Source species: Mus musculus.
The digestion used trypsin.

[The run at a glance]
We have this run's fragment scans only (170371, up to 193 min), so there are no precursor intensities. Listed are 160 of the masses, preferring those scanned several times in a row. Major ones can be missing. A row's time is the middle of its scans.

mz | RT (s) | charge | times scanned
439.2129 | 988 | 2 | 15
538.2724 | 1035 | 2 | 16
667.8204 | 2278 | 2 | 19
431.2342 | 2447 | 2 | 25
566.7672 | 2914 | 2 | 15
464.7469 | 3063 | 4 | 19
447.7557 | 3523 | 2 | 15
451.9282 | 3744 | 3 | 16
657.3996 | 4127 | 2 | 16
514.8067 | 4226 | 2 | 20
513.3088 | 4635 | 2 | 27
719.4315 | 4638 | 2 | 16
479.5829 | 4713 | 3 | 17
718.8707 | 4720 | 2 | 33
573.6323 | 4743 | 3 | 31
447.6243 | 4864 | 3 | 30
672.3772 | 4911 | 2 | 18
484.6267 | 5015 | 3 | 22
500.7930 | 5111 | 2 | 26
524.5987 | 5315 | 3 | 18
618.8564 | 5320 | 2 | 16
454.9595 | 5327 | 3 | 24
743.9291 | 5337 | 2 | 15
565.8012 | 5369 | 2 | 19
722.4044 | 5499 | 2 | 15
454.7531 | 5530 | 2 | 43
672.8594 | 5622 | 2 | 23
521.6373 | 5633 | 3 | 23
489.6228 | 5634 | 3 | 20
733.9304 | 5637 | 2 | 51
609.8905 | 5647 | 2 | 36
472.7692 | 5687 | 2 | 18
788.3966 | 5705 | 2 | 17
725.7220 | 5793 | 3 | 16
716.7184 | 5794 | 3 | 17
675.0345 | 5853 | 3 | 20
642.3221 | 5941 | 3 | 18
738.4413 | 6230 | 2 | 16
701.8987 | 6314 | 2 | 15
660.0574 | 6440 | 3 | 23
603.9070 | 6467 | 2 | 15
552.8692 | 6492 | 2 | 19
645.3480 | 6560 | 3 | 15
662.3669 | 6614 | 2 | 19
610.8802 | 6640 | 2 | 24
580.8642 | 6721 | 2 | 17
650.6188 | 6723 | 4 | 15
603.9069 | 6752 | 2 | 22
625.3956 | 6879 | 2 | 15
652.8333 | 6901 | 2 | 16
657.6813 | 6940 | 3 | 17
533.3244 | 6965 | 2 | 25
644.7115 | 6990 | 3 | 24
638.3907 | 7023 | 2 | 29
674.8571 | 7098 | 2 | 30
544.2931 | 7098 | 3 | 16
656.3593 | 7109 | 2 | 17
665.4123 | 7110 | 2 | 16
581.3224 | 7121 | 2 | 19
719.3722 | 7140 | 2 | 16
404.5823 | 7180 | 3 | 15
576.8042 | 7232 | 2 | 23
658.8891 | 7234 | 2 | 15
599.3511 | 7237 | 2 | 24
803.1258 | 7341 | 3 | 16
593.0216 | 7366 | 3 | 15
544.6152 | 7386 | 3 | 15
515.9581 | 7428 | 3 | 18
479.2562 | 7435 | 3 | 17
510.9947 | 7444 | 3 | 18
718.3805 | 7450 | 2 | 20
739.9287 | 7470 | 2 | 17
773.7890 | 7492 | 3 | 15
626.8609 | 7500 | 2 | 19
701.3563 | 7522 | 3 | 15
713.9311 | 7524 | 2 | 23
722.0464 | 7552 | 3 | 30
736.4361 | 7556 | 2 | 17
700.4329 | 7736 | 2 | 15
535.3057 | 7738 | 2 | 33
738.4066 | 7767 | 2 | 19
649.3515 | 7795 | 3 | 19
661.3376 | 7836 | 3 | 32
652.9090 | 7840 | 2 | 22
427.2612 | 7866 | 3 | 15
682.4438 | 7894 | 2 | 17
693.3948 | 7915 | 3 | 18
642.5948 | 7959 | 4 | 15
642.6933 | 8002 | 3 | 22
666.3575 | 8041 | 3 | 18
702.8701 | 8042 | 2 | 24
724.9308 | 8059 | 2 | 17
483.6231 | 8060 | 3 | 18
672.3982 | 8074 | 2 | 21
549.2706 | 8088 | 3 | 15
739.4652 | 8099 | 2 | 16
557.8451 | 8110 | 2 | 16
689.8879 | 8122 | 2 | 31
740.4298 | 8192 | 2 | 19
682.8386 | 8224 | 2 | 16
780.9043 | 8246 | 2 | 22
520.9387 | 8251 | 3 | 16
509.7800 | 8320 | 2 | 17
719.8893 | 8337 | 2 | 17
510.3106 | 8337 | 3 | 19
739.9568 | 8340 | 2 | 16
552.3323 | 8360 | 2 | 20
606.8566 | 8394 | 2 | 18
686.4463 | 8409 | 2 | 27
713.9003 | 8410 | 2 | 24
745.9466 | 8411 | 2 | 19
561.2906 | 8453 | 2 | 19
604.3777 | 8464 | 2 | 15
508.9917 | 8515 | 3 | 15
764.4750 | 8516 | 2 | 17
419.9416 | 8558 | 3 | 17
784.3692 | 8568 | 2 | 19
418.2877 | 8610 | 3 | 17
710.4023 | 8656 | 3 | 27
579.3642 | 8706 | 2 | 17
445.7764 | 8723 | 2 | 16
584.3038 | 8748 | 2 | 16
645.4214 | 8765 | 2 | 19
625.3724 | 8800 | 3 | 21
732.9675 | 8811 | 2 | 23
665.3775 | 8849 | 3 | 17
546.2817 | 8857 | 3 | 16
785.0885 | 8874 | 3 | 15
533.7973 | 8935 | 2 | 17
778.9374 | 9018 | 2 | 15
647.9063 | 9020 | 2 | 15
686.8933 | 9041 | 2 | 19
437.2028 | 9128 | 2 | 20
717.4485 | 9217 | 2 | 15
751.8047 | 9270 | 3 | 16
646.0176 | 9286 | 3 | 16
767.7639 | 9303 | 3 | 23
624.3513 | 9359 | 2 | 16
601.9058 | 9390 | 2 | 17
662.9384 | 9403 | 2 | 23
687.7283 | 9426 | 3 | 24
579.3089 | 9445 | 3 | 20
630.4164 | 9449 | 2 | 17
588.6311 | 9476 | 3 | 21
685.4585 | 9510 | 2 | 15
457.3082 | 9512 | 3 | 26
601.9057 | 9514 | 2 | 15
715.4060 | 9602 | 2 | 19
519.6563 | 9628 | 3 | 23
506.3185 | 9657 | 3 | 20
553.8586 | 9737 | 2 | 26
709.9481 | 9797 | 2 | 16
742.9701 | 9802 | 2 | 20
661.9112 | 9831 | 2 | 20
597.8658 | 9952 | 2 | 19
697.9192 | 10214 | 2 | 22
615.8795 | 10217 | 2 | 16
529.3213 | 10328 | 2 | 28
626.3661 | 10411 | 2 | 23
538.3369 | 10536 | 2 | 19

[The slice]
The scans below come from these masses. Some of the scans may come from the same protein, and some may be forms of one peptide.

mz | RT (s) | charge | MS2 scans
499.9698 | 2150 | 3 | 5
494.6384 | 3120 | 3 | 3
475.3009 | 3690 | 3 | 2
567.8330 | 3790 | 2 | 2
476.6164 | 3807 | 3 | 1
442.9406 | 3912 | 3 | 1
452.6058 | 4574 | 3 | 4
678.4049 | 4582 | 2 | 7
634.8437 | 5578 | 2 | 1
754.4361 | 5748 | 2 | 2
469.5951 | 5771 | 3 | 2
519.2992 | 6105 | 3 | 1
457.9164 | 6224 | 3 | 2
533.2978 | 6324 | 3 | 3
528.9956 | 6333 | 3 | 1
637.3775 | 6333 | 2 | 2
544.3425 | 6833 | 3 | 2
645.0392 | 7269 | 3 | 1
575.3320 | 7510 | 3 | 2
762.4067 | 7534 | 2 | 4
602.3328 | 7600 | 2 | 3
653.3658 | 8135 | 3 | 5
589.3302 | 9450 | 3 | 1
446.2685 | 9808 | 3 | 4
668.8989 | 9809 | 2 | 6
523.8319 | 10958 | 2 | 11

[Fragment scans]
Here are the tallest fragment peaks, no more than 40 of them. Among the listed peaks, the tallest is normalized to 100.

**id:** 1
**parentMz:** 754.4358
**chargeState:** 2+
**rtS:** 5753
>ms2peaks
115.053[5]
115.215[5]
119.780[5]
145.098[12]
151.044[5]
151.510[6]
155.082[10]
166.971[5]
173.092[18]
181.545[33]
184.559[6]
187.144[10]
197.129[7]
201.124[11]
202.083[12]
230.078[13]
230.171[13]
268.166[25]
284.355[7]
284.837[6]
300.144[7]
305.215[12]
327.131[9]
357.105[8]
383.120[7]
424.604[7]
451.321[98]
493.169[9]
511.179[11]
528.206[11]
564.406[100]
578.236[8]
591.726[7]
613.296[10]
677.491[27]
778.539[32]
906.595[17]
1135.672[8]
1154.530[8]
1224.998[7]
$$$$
Interpretation: not identified

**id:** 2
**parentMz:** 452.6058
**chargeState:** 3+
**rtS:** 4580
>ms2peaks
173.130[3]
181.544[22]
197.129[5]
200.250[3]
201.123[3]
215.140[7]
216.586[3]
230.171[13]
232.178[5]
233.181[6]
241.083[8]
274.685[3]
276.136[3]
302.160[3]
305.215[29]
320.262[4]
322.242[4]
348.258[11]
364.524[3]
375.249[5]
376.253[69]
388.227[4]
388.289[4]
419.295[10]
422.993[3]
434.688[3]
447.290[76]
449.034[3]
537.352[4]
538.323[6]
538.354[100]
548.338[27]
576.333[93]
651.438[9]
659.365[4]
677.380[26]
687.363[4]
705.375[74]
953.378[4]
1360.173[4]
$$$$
Interpretation: (tmtpro)-AAEELSK(tmtpro)
Estimated confidence: very likely, 90%
Other candidates: none in contention
Fragment assignments: y2 (538.354) | b3 (576.333) | b2 (447.290) | b4 (705.375) | b1 (376.253) | tag ion (305.215) | a3 (548.338) | a4 (677.380) | a1 (348.258) | a2 (419.295) | y3 (651.438) | b4-H2O (687.363) | int(LS) (201.123) | int(LS-CO) (173.130)

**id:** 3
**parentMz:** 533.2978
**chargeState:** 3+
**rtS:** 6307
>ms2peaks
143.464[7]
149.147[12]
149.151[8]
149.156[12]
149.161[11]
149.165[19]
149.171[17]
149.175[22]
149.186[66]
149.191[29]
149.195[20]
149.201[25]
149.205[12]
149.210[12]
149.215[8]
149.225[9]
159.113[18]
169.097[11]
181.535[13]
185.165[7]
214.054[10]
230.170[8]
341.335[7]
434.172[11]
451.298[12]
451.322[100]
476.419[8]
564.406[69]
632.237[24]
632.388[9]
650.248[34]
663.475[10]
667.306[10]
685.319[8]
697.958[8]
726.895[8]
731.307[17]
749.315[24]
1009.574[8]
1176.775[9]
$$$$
Interpretation: TM(ox)QGSEVVSVLK(tmtpro)
Estimated confidence: near certain, 99%
Other candidates: none in contention
Fragment assignments: y1 (451.322) | y2 (564.406) | b6 (650.248) | b7 (749.315) | b6-H2O (632.237) | b7-H2O (731.307) | b4 (434.172) | y3 (663.475) | b7-CH4SO (685.319)

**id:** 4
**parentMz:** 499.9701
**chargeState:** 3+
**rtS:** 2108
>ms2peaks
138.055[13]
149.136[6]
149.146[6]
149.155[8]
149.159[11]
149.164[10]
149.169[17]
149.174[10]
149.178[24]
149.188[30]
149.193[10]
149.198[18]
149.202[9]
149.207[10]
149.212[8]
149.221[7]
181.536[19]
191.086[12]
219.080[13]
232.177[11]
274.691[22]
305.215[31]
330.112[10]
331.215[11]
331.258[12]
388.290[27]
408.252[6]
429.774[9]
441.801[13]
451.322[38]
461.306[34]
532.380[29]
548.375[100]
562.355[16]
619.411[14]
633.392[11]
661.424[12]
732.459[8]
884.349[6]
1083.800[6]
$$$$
Interpretation: VK(tmtpro)EAM(ox)APK(tmtpro)
Estimated confidence: near certain, 99%
Other candidates: none in contention
Fragment assignments: y2 (548.375) | y1 (451.322) | tag ion (305.215) | b2 (532.380) | y2^2 (274.691) | y3 (619.411) | b3 (661.424) | int(K(tmtpro)EA) (633.392) | b3^2 (331.215) | b4 (732.459)

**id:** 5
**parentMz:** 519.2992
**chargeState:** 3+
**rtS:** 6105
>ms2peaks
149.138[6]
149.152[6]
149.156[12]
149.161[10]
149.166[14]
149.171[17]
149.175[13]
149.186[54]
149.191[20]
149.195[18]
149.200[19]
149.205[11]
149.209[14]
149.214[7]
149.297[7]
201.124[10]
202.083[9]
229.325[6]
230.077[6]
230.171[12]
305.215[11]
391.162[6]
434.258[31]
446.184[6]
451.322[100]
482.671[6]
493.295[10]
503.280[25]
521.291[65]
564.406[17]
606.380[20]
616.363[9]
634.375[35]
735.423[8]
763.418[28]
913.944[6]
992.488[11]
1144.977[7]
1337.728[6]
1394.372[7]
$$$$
Interpretation: (tmtpro)-ESLENDLK(tmtpro)
Estimated confidence: near certain, 99%
Other candidates: none in contention
Fragment assignments: y1 (451.322) | b2 (521.291) | b3 (634.375) | b1 (434.258) | b4 (763.418) | b2-H2O (503.280) | a3 (606.380) | y2 (564.406) | tag ion (305.215) | b6 (992.488) | a2 (493.295) | int(SL) (201.124) | int(ND-CO) (202.083) | b3-H2O (616.363) | a4 (735.423) | int(ND) (230.077)

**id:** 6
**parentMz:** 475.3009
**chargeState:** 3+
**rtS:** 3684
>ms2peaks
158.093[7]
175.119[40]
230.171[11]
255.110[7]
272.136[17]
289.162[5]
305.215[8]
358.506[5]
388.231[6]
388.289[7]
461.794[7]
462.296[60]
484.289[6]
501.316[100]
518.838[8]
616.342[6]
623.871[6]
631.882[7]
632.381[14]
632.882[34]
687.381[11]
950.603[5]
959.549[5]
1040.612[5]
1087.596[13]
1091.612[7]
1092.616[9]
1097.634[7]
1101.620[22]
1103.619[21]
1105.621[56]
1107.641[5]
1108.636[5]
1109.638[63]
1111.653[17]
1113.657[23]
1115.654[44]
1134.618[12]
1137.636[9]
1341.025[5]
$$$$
Interpretation: (tmtpro)-K(tmtpro)ADLVNR
Estimated confidence: near certain, 98%
Other candidates: none in contention
Fragment assignments: y4 (501.316) | b3^2 (462.296) | y1 (175.119) | y2-NH3 (272.136) | y6 (687.381) | tag ion (305.215) | b4^2 (518.838) | y1-NH3 (158.093) | y4-NH3 (484.289) | y5 (616.342) | y3 (388.231) | y2 (289.162)

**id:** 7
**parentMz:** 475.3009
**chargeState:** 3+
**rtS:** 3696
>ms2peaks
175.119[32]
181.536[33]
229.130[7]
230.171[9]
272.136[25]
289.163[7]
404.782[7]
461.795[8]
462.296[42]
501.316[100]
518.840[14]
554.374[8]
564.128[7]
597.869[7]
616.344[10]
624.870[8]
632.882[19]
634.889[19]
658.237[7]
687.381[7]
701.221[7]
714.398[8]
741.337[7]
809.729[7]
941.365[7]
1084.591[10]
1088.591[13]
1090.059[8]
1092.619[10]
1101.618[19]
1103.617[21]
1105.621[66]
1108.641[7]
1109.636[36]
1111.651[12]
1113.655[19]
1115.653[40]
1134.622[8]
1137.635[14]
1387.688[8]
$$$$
Same precursor as scan 6 and at about the same time. The peaks in common include that scan's b3^2, b4^2, y1, y2, y4, y5 and y6.
Interpretation: (tmtpro)-K(tmtpro)ADLVNR
Estimated confidence: very likely, 95%
Other candidates: none in contention
Fragment assignments: y4 (501.316) | b3^2 (462.296) | y1 (175.119) | y2-NH3 (272.136) | b4^2 (518.840) | y5 (616.344) | b2^2 (404.782) | y2 (289.163) | y6 (687.381)

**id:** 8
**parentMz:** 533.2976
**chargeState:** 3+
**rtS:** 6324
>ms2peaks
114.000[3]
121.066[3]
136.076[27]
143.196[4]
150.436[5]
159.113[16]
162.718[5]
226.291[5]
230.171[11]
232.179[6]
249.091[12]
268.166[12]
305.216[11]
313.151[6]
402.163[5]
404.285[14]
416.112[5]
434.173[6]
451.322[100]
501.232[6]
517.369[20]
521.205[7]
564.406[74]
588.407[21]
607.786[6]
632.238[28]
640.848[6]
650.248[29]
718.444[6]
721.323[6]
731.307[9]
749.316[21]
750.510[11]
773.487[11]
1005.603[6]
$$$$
Same precursor as scan 3 and at about the same time. Recurring here: that scan's b4, b6, b7, y1 and y2.
Interpretation: TM(ox)QGSEVVSVLK(tmtpro)
Estimated confidence: near certain, 99%
Other candidates: none in contention
Fragment assignments: y1 (451.322) | y2 (564.406) | b6 (650.248) | b6-H2O (632.238) | b7 (749.316) | b2 (249.091) | tag ion (305.216) | y4 (750.510) | b7-H2O (731.307) | b5 (521.205) | b4 (434.173) | a7 (721.323) | b3-CH4SO (313.151) | int(QGSE) (402.163)

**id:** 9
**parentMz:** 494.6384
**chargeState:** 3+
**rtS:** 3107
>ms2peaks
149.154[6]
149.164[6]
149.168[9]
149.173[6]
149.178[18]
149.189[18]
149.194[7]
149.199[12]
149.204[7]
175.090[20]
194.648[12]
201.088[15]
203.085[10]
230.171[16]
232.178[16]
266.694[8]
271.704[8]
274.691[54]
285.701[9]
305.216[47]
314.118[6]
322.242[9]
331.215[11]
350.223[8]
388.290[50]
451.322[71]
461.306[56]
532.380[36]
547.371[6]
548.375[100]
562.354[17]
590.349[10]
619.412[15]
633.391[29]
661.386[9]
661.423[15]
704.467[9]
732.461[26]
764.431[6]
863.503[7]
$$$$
Against scan 4, this peptide measures about 16.00 Da lighter. Recurring here: scan 4's b2, b3, b3^2, b4, y1, y2, y2^2 and y3.
Interpretation: VK(tmtpro)EAMAPK(tmtpro)
Estimated confidence: near certain, 99%
Other candidates: none in contention
Fragment assignments: y2 (548.375) | y1 (451.322) | y2^2 (274.691) | tag ion (305.216) | b2 (532.380) | int(K(tmtpro)EA) (633.391) | b4 (732.461) | int(AM-CO) (175.090) | int(K(tmtpro)E) (562.354) | y3 (619.412) | b3 (661.423) | int(EA) (201.088) | b3^2 (331.215) | int(AM) (203.085) | a4 (704.467) | b2^2 (266.694) | b5 (863.503) | int(K(tmtpro)EAM) (764.431)

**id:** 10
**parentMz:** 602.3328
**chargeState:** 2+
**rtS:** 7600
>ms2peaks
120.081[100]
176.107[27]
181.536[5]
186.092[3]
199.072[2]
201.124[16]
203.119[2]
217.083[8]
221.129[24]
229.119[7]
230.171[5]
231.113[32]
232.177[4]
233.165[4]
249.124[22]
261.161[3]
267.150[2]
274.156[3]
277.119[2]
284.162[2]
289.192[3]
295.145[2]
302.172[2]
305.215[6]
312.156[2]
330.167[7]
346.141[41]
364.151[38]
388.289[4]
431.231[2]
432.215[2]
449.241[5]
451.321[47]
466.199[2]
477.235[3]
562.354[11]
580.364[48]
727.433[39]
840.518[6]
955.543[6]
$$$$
Interpretation: FTDLFEK(tmtpro)
Estimated confidence: near certain, 98%
Other candidates: none in contention
Fragment assignments: F immonium (120.081) | y2 (580.364) | y1 (451.321) | b3-H2O (346.141) | y3 (727.433) | b3 (364.151) | b2-H2O (231.113) | a2 (221.129) | b2 (249.124) | int(DL-CO) (201.124) | y2-H2O (562.354) | int(TD) (217.083) | int(TDL) (330.167) | int(DL) (229.119) | y5 (955.543) | tag ion (305.215) | y4 (840.518) | a4 (449.241) | int(LF-CO) (233.165) | int(LF) (261.161) | b4 (477.235) | int(FE) (277.119) | int(TD-H2O) (199.072) | int(TDL-H2O) (312.156)

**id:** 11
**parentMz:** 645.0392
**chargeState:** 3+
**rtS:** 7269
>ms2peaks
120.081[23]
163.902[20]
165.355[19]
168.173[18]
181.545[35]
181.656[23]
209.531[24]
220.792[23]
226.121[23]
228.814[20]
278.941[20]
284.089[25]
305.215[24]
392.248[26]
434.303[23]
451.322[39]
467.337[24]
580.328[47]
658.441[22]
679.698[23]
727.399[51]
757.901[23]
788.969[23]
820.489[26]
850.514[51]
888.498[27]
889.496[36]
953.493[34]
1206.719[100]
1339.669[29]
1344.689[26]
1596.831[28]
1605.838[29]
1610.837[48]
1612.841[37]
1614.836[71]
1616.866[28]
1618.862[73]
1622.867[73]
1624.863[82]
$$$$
Interpretation: (tmtpro)-SSTFPELPYRK(tmtpro)
Estimated confidence: near certain, 98%
Other candidates: none in contention
Fragment assignments: y7 (1206.719) | b4 (727.399) | y4-NH3 (850.514) | b3 (580.328) | y1 (451.322) | b6 (953.493) | b1 (392.248) | tag ion (305.215) | F immonium (120.081)

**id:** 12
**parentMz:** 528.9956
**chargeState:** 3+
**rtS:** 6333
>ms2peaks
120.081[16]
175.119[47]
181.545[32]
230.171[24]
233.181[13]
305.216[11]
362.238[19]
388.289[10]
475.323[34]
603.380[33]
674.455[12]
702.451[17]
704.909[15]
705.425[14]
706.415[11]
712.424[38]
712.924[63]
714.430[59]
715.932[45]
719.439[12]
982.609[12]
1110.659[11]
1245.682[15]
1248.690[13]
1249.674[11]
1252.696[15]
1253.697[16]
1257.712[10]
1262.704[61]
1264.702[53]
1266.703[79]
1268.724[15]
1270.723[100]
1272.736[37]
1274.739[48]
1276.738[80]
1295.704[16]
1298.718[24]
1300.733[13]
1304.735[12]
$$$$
Interpretation: (tmtpro)-GLQVFK(tmtpro)ER
Estimated confidence: near certain, 99%
Other candidates: none in contention
Fragment assignments: y1 (175.119) | b2 (475.323) | b3 (603.380) | b1 (362.238) | b4 (702.451) | F immonium (120.081) | y5 (982.609) | y3-NH3 (719.439) | a4 (674.455) | tag ion (305.216) | y6 (1110.659)

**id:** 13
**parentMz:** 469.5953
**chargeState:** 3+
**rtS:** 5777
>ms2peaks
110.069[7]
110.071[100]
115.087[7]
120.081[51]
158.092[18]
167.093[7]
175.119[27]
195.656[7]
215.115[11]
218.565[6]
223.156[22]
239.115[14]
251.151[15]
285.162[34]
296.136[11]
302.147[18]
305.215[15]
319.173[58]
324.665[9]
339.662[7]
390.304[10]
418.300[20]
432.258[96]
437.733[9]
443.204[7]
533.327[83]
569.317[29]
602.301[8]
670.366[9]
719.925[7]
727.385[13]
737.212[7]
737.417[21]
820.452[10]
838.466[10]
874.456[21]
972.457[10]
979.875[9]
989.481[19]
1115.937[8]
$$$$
Interpretation: (tmtpro)-IDFGTHISGR
Estimated confidence: near certain, 99%
Other candidates: none in contention
Fragment assignments: H immonium (110.071) | y4 (432.258) | b2 (533.327) | y3 (319.173) | F immonium (120.081) | y5^2 (285.162) | y5 (569.317) | y1 (175.119) | int(HI-CO) (223.156) | y8 (874.456) | b4 (737.417) | b1 (418.300) | y9 (989.481) | y1-NH3 (158.092) | y3-NH3 (302.147) | int(HI) (251.151) | tag ion (305.215) | int(TH) (239.115) | y7 (727.385) | y2-NH3 (215.115) | int(GTH) (296.136) | a1 (390.304) | b5 (838.466) | y9-NH3 (972.457) | b5-H2O (820.452) | y6 (670.366) | y8^2 (437.733) | int(FGTH) (443.204)

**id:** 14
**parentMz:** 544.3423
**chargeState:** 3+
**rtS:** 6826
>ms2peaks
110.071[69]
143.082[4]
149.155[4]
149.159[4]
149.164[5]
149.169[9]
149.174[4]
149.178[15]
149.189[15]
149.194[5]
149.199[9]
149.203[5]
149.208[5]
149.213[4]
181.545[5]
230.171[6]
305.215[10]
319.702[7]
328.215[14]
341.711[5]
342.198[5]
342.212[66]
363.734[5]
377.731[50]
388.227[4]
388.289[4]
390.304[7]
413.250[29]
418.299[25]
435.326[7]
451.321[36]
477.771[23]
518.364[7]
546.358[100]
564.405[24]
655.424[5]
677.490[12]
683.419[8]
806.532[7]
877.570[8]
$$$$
Interpretation: (tmtpro)-LQHAAELIK(tmtpro)
Estimated confidence: near certain, 99%
Other candidates: none in contention
Fragment assignments: b2 (546.358) | H immonium (110.071) | b3^2 (342.212) | b4^2 (377.731) | y1 (451.321) | b5^2 (413.250) | b1 (418.299) | y2 (564.405) | b6^2 (477.771) | y3 (677.490) | tag ion (305.215) | y5 (877.570) | b3 (683.419) | a1 (390.304) | y4 (806.532) | a2 (518.364) | a3 (655.424) | int(AA) (143.082)

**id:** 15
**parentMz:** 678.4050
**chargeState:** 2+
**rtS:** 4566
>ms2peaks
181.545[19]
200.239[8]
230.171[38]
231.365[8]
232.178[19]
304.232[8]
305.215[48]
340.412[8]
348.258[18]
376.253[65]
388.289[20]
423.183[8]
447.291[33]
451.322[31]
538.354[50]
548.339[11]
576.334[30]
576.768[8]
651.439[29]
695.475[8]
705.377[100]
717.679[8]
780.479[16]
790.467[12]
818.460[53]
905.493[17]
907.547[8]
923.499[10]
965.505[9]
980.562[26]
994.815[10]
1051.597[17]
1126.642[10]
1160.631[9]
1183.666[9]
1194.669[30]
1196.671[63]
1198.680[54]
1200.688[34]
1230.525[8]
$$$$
The same neutral mass as scan 2, in a different charge state and at about the same time. Recurring here: scan 2's b1, b2, b3, b4, y2 and y3.
Interpretation: (tmtpro)-AAEELSK(tmtpro)
Estimated confidence: near certain, 99%
Other candidates: none in contention
Fragment assignments: b4 (705.377) | b1 (376.253) | b5 (818.460) | y2 (538.354) | tag ion (305.215) | b2 (447.291) | y1 (451.322) | b3 (576.334) | y3 (651.439) | y6 (980.562) | a1 (348.258) | b6 (905.493) | y4 (780.479) | a5 (790.467) | a3 (548.339)

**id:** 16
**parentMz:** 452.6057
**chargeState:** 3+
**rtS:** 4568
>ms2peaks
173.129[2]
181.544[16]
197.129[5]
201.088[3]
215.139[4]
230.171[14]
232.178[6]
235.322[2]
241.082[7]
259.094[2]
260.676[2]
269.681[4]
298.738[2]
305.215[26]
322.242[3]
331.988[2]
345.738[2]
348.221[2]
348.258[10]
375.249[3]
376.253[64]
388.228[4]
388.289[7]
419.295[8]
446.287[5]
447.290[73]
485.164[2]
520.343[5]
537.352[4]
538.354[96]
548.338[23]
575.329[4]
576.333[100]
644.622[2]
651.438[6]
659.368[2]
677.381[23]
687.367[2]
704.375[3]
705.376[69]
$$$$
The same neutral mass as scan 15, in a different charge state and at about the same time. Shared peaks include that scan's b1, b2, b3, b4, y2 and y3.
Interpretation: (tmtpro)-AAEELSK(tmtpro)
Estimated confidence: very likely, 90%
Other candidates: none in contention
Fragment assignments: b3 (576.333) | y2 (538.354) | b2 (447.290) | b4 (705.376) | b1 (376.253) | tag ion (305.215) | a3 (548.338) | a4 (677.381) | a1 (348.258) | a2 (419.295) | int(EE-H2O) (241.082) | y3 (651.438) | y2-H2O (520.343) | y2^2 (269.681) | int(AE) (201.088) | int(EE) (259.094) | y2-H2O^2 (260.676) | b4-H2O (687.367)

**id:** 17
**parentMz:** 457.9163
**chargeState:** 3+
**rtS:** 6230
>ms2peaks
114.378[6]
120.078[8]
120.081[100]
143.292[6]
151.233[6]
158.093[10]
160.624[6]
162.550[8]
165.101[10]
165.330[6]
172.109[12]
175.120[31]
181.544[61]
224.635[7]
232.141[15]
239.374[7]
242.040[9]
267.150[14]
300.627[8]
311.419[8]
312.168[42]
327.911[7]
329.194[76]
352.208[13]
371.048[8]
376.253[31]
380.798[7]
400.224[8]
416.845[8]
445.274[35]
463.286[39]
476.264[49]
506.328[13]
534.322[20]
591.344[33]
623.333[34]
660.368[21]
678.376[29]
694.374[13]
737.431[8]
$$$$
Interpretation: (tmtpro)-ASAGSAFFPGR
Estimated confidence: near certain, 99%
Other candidates: none in contention
Fragment assignments: F immonium (120.081) | y3 (329.194) | y4 (476.264) | y5^2 (312.168) | b2 (463.286) | b2-H2O (445.274) | y5 (623.333) | b4 (591.344) | b1 (376.253) | y1 (175.120) | b5 (678.376) | b5-H2O (660.368) | b3 (534.322) | y2 (232.141) | y6 (694.374) | a3 (506.328) | y3^2 (165.101) | y1-NH3 (158.093)

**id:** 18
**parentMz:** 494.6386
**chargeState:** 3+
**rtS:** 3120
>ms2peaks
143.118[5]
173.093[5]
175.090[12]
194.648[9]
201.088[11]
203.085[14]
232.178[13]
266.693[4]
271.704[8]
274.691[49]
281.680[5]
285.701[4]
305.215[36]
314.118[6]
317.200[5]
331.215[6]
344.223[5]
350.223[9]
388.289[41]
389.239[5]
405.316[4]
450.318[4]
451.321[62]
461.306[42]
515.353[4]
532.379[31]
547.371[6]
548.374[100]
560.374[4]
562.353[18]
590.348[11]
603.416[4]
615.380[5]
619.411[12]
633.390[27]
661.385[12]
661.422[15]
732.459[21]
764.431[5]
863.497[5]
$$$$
The same precursor as scan 9 and at about the same time. Recurring here: scan 9's b3, b3^2, b4, b5, y1, y2, y2^2 and y3.
Interpretation: VK(tmtpro)EAMAPK(tmtpro)
Estimated confidence: near certain, 99%
Other candidates: none in contention
Fragment assignments: y2 (548.374) | y1 (451.321) | y2^2 (274.691) | tag ion (305.215) | b2 (532.379) | int(K(tmtpro)EA) (633.390) | b4 (732.459) | int(K(tmtpro)E) (562.353) | b3 (661.422) | int(AM) (203.085) | y3 (619.411) | int(AM-CO) (175.090) | int(EA) (201.088) | b3^2 (331.215) | int(K(tmtpro)EAM) (764.431) | int(EA-CO) (173.093) | int(K(tmtpro)EA-H2O) (615.380) | b5 (863.497) | b2^2 (266.693) | b2-NH3 (515.353)

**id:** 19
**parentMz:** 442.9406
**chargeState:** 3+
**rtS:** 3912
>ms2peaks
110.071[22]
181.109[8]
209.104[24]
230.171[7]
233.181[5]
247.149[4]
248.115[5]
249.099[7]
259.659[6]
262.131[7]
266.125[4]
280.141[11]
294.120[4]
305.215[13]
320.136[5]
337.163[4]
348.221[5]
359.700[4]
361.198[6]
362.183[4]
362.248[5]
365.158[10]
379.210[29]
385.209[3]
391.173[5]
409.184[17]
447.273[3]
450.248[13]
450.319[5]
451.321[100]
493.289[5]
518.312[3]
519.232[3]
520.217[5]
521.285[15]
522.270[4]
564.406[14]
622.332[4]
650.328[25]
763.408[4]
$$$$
Relative to scan 14, this peptide measures about 304.21 Da lighter. Shared peaks include that scan's y1 and y2. Shifted by that mass: scan 14's b3 to 379.210.
Interpretation: LQHAAELIK(tmtpro)
Estimated confidence: near certain, 99%
Other candidates: none in contention
Fragment assignments: y1 (451.321) | b3 (379.210) | b6 (650.328) | int(HA) (209.104) | H immonium (110.071) | int(HAAE) (409.184) | b5 (521.285) | y2 (564.406) | b4 (450.248) | tag ion (305.215) | int(HAA) (280.141) | int(HA-CO) (181.109) | b3-H2O (361.198) | a5 (493.289) | int(QH) (266.125) | b3-NH3 (362.183) | a6 (622.332) | int(QHA) (337.163) | b7 (763.408) | int(AAEL) (385.209)

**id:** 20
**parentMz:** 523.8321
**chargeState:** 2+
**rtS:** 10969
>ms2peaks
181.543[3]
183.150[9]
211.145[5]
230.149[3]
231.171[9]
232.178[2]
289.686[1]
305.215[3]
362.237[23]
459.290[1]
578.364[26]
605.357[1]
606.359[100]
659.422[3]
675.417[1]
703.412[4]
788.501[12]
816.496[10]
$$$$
Interpretation: (tmtpro)-GPFPIIV
Estimated confidence: near certain, 99%
Other candidates: none in contention
Fragment assignments: b3 (606.359) | a3 (578.364) | b1 (362.237) | a5 (788.501) | b5 (816.496) | y2 (231.171) | int(PI-CO) (183.150) | int(PI) (211.145) | b4 (703.412) | tag ion (305.215) | b2 (459.290) | a4 (675.417)

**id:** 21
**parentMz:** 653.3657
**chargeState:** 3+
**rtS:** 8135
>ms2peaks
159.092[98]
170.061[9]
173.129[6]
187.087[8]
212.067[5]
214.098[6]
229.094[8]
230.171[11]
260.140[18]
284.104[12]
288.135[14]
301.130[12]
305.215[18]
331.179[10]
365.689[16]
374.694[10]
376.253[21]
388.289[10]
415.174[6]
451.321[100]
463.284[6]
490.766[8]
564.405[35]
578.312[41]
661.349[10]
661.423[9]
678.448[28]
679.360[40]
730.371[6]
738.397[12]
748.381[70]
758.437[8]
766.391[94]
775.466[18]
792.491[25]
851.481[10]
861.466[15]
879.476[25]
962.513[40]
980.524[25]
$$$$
Interpretation: (tmtpro)-ASDTSITWNNLK(tmtpro)
Estimated confidence: near certain, 99%
Other candidates: none in contention
Fragment assignments: y1 (451.321) | W immonium (159.092) | b5 (766.391) | b5-H2O (748.381) | b3 (578.312) | b7-H2O (962.513) | b4 (679.360) | y2 (564.405) | y3 (678.448) | y4 (792.491) | b6 (879.476) | b7 (980.524) | b1 (376.253) | tag ion (305.215) | int(TW-CO) (260.140) | y4-NH3 (775.466) | b6-H2O (861.466) | int(TW) (288.135) | int(WN) (301.130) | a5 (738.397) | a6 (851.481) | b4-H2O (661.349) | y3-NH3 (661.423) | int(NN) (229.094) | b2 (463.284) | int(WNN) (415.174)

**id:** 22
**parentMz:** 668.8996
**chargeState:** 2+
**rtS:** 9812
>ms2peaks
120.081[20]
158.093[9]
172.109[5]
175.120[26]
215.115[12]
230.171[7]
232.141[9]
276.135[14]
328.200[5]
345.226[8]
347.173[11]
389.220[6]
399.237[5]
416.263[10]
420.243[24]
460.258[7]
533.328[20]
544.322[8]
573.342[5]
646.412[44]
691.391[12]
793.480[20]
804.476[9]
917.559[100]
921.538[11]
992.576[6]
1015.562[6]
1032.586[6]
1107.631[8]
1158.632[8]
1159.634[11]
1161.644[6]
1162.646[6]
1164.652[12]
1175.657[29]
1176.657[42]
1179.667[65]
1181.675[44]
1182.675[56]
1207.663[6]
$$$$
Interpretation: (tmtpro)-DLLFQALGR
Estimated confidence: near certain, 99%
Other candidates: none in contention
Fragment assignments: y8 (917.559) | b3 (646.412) | y1 (175.120) | b1 (420.243) | F immonium (120.081) | b2 (533.328) | b4 (793.480) | int(FQ) (276.135) | y6 (691.391) | y2-NH3 (215.115) | int(FQA) (347.173) | b5 (921.538) | y4 (416.263) | y7 (804.476) | y2 (232.141) | y1-NH3 (158.093) | y5 (544.322) | y3 (345.226) | int(LFQA) (460.258) | b6 (992.576) | int(LFQ) (389.220) | y4-NH3 (399.237) | y3-NH3 (328.200)

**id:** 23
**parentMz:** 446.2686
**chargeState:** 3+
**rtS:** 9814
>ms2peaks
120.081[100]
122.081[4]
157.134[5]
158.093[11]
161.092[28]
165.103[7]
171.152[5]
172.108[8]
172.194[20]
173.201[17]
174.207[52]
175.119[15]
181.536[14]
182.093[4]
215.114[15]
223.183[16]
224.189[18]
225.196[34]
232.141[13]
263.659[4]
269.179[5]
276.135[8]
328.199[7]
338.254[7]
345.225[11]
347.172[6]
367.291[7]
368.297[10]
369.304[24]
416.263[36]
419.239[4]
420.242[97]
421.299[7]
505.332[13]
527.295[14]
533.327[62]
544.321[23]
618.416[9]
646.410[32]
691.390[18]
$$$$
Same neutral mass as scan 22, at another charge and at about the same time. Shared peaks include scan 22's b2, b3, y1, y2, y3, y4, y5 and y6.
Interpretation: (tmtpro)-DLLFQALGR
Estimated confidence: near certain, 99%
Other candidates: none in contention
Fragment assignments: F immonium (120.081) | b1 (420.242) | b2 (533.327) | y4 (416.263) | b3 (646.410) | y5 (544.321) | y6 (691.390) | y2-NH3 (215.114) | y1 (175.119) | y5-NH3 (527.295) | a2 (505.332) | y2 (232.141) | y3 (345.225) | y1-NH3 (158.093) | a3 (618.416) | int(FQ) (276.135) | y3-NH3 (328.199) | int(FQA) (347.172)

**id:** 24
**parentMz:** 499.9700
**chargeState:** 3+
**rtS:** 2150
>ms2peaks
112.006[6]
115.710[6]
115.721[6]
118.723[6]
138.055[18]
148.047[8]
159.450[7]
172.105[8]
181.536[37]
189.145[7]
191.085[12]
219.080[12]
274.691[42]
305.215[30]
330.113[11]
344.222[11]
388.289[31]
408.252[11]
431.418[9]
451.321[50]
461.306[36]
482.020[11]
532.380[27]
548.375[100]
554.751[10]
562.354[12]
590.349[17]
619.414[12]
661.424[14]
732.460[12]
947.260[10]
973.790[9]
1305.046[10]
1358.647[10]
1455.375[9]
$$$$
Same precursor as scan 4. The peaks in common include that scan's b2, b3, b4, y1, y2, y2^2 and y3.
Interpretation: VK(tmtpro)EAM(ox)APK(tmtpro)
Estimated confidence: near certain, 99%
Other candidates: none in contention
Fragment assignments: y2 (548.375) | y1 (451.321) | y2^2 (274.691) | tag ion (305.215) | b2 (532.380) | b3 (661.424) | int(K(tmtpro)E) (562.354) | int(AM(ox)-CO) (191.085) | int(AM(ox)) (219.080) | y3 (619.414) | b4 (732.460)

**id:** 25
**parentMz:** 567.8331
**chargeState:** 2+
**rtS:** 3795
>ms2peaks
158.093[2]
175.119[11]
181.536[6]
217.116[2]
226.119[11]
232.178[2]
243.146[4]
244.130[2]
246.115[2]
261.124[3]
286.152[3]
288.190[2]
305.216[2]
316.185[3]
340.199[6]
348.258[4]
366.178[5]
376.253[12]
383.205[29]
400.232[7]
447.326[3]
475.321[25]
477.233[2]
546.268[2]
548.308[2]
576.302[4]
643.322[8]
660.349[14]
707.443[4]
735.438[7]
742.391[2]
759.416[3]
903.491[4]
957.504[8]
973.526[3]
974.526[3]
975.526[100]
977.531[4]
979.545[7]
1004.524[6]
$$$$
Interpretation: (tmtpro)-AVPYPQR
Estimated confidence: very likely, 95%
Other candidates: none in contention
Fragment assignments: y3-NH3 (383.205) | b2 (475.321) | y5 (660.349) | b1 (376.253) | y1 (175.119) | int(PQ) (226.119) | y5-NH3 (643.322) | y3 (400.232) | b4 (735.438) | a4 (707.443) | a1 (348.258) | y2-NH3 (286.152) | y6 (759.416) | int(PY) (261.124) | a2 (447.326) | y4-NH3 (546.268) | y1-NH3 (158.093) | y6-NH3 (742.391) | tag ion (305.216)

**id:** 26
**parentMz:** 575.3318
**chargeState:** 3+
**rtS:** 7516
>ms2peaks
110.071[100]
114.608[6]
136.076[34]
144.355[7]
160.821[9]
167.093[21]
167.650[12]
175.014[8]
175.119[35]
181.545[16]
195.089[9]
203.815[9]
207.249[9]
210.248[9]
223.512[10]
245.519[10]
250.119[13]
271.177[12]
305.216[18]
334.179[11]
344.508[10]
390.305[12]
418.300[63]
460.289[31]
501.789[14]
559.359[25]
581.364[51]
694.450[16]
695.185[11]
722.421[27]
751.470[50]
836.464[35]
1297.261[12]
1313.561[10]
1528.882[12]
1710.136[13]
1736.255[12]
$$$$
Interpretation: (tmtpro)-LYLGHNYVTAIR
Estimated confidence: near certain, 99%
Other candidates: none in contention
Fragment assignments: H immonium (110.071) | b1 (418.300) | b2 (581.364) | b4 (751.470) | y1 (175.119) | y7 (836.464) | Y immonium (136.076) | y4 (460.289) | y6 (722.421) | y5 (559.359) | int(GH-CO) (167.093) | tag ion (305.216) | b3 (694.450) | b6^2 (501.789) | y2-NH3 (271.177) | a1 (390.305) | int(YLG) (334.179) | int(GH) (195.089)

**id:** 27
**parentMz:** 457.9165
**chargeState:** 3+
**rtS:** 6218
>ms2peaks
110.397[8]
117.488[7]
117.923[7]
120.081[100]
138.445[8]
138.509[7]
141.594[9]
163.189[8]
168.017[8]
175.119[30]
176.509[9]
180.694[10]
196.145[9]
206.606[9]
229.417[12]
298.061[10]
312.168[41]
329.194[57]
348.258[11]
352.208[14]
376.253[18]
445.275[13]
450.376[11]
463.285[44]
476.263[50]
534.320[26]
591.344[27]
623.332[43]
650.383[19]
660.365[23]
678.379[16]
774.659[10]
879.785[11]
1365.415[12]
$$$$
The same precursor as scan 17 and at about the same time. Recurring here: scan 17's b3, b4, b5, y1, y3, y4, y5 and y5^2.
Interpretation: (tmtpro)-ASAGSAFFPGR
Estimated confidence: near certain, 99%
Other candidates: none in contention
Fragment assignments: F immonium (120.081) | y3 (329.194) | y4 (476.263) | b2 (463.285) | y5 (623.332) | y5^2 (312.168) | y1 (175.119) | b4 (591.344) | b3 (534.320) | b5-H2O (660.365) | a5 (650.383) | b1 (376.253) | b5 (678.379) | b2-H2O (445.275) | a1 (348.258)

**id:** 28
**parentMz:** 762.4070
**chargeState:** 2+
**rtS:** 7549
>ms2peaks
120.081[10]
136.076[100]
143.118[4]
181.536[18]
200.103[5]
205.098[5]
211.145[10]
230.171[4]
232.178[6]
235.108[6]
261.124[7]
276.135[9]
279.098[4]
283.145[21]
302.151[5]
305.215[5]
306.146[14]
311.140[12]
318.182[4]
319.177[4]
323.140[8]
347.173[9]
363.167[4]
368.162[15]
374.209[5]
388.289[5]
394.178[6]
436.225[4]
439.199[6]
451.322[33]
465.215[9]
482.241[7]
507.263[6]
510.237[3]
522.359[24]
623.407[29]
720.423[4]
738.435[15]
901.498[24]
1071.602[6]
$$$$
Interpretation: unassigned

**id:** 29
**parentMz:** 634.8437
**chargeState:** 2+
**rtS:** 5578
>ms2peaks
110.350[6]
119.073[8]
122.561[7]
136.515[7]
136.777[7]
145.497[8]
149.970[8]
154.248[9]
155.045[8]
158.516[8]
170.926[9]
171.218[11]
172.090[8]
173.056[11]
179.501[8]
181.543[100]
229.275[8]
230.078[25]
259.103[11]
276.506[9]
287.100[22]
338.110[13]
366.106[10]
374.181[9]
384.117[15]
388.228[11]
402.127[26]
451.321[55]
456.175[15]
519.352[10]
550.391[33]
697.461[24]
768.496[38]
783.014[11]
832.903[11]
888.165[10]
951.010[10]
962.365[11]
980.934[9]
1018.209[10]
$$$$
Interpretation: DGGGDVAFVK(tmtpro)
Estimated confidence: near certain, 99%
Other candidates: none in contention
Fragment assignments: y1 (451.321) | y4 (768.496) | y2 (550.391) | b5 (402.127) | b3 (230.078) | y3 (697.461) | b4 (287.100) | b5-H2O (384.117) | a4 (259.103) | b2 (173.056) | b2-H2O (155.045)

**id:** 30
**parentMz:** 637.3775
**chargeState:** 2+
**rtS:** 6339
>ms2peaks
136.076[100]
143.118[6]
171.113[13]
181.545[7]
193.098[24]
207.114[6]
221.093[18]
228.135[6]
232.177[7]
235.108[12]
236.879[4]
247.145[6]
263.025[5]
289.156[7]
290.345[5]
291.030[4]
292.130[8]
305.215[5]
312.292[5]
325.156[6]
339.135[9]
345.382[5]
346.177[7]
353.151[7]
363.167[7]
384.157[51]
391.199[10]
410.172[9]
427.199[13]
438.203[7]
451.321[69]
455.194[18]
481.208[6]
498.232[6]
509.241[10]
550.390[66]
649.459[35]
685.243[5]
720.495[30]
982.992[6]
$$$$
Interpretation: GYYAVAVVK(tmtpro)
Estimated confidence: near certain, 99%
Other candidates: none in contention
Fragment assignments: Y immonium (136.076) | y1 (451.321) | y2 (550.390) | b3 (384.157) | y3 (649.459) | y4 (720.495) | a2 (193.098) | b2 (221.093) | b4 (455.194) | int(AV) (171.113) | a4 (427.199) | int(YA) (235.108) | int(AV-CO) (143.118) | int(YA-CO) (207.114) | tag ion (305.215)

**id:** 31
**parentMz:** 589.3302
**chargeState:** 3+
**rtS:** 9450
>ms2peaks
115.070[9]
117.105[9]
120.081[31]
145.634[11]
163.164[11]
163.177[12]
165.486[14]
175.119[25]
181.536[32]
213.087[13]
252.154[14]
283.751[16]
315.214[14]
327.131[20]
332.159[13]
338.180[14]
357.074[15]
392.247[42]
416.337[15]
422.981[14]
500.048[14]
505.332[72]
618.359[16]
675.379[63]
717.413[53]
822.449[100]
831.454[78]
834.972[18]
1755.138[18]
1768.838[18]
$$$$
Interpretation: (tmtpro)-SLPDNIFGGTALTR
Estimated confidence: near certain, 99%
Other candidates: none in contention
Fragment assignments: y8 (822.449) | b5 (831.454) | b2 (505.332) | y7 (675.379) | b4 (717.413) | b1 (392.247) | F immonium (120.081) | y1 (175.119) | int(PDN) (327.131) | y6 (618.359) | int(PD) (213.087)

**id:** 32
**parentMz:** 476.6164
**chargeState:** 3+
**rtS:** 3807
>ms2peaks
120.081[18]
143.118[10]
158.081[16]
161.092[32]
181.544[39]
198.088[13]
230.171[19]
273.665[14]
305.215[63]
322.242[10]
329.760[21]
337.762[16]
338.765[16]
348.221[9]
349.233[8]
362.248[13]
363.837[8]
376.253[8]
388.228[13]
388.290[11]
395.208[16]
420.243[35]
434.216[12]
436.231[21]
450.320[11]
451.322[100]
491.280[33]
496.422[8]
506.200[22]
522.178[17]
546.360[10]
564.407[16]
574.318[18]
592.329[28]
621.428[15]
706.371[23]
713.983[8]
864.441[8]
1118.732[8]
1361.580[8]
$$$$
Interpretation: (tmtpro)-DATNTGIK(tmtpro)
Estimated confidence: near certain, 99%
Other candidates: none in contention
Fragment assignments: y1 (451.322) | tag ion (305.215) | b1 (420.243) | b2 (491.280) | b3 (592.329) | b4 (706.371) | b3-H2O (574.318) | y2 (564.407) | y3 (621.428) | b6 (864.441)

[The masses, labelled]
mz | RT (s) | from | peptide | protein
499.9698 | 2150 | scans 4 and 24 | VK(tmtpro)EAM(ox)APK(tmtpro) | CSN2 of Bos taurus, a contaminant
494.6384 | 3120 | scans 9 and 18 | VK(tmtpro)EAMAPK(tmtpro) | CSN2 of Bos taurus, a contaminant
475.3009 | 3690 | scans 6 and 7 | (tmtpro)-K(tmtpro)ADLVNR | Pdcd6ip
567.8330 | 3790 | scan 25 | (tmtpro)-AVPYPQR | CSN2 of Bos taurus, a contaminant
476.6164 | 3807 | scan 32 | (tmtpro)-DATNTGIK(tmtpro) | Metap2
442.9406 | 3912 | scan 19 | LQHAAELIK(tmtpro) | Pdcd6ip
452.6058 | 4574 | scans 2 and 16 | (tmtpro)-AAEELSK(tmtpro) | Pdcd6ip
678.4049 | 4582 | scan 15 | (tmtpro)-AAEELSK(tmtpro) | Pdcd6ip
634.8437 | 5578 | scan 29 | DGGGDVAFVK(tmtpro) | Tf
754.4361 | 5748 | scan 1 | unknown | -
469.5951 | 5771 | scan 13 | (tmtpro)-IDFGTHISGR | Metap2
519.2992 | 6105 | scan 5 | (tmtpro)-ESLENDLK(tmtpro) | Pdcd6ip
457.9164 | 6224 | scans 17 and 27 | (tmtpro)-ASAGSAFFPGR | Farsb
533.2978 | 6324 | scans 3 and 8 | TM(ox)QGSEVVSVLK(tmtpro) | Pdcd6ip
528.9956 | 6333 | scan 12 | (tmtpro)-GLQVFK(tmtpro)ER | Farsb
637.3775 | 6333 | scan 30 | GYYAVAVVK(tmtpro) | Tf
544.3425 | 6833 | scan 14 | (tmtpro)-LQHAAELIK(tmtpro) | Pdcd6ip
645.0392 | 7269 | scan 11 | (tmtpro)-SSTFPELPYRK(tmtpro) | Farsb
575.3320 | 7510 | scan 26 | (tmtpro)-LYLGHNYVTAIR | Tf
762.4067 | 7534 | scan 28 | unknown | -
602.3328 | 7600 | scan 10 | FTDLFEK(tmtpro) | Pdcd6ip
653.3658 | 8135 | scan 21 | (tmtpro)-ASDTSITWNNLK(tmtpro) | Tf
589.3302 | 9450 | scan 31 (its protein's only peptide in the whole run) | (tmtpro)-SLPDNIFGGTALTR | Slitrk2 (rests on one peptide)
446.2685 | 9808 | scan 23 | (tmtpro)-DLLFQALGR | Farsb
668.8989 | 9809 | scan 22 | (tmtpro)-DLLFQALGR | Farsb
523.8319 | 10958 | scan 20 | (tmtpro)-GPFPIIV | CSN2 of Bos taurus, a contaminant

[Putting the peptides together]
- Scans 2, 3, 5, 6, 7, 8, 10, 14, 15, 16 and 19: 6 peptides of Programmed cell death 6-interacting protein (Pdcd6ip, Q9WU78). These scans cover residues 42-48, 277-285, 351-357, 374-380, 542-553 and 567-574 of its 869 residues.
- Scans 4, 9, 18, 20, 24 and 25: 3 peptides of Beta-casein (CSN2, P02666, Bos taurus), a common contaminant. These scans cover residues 113-120, 192-198 and 218-224 of its 224 residues.
- Scans 11, 12, 17, 22, 23 and 27: 4 peptides of Phenylalanine--tRNA ligase beta subunit (Farsb, Q9WUA2). These scans cover residues 9-17, 83-90, 296-306 and 537-547 of its 589 residues.
- Scans 13 and 32: 2 peptides of Methionine aminopeptidase 2 (Metap2, O08663). These scans cover residues 250-259 and 282-289 of its 478 residues.
- Scans 21, 26, 29 and 30: 4 peptides of Serotransferrin (Tf, Q921I1). These scans cover residues 216-225, 332-343 and 447-467 of its 697 residues.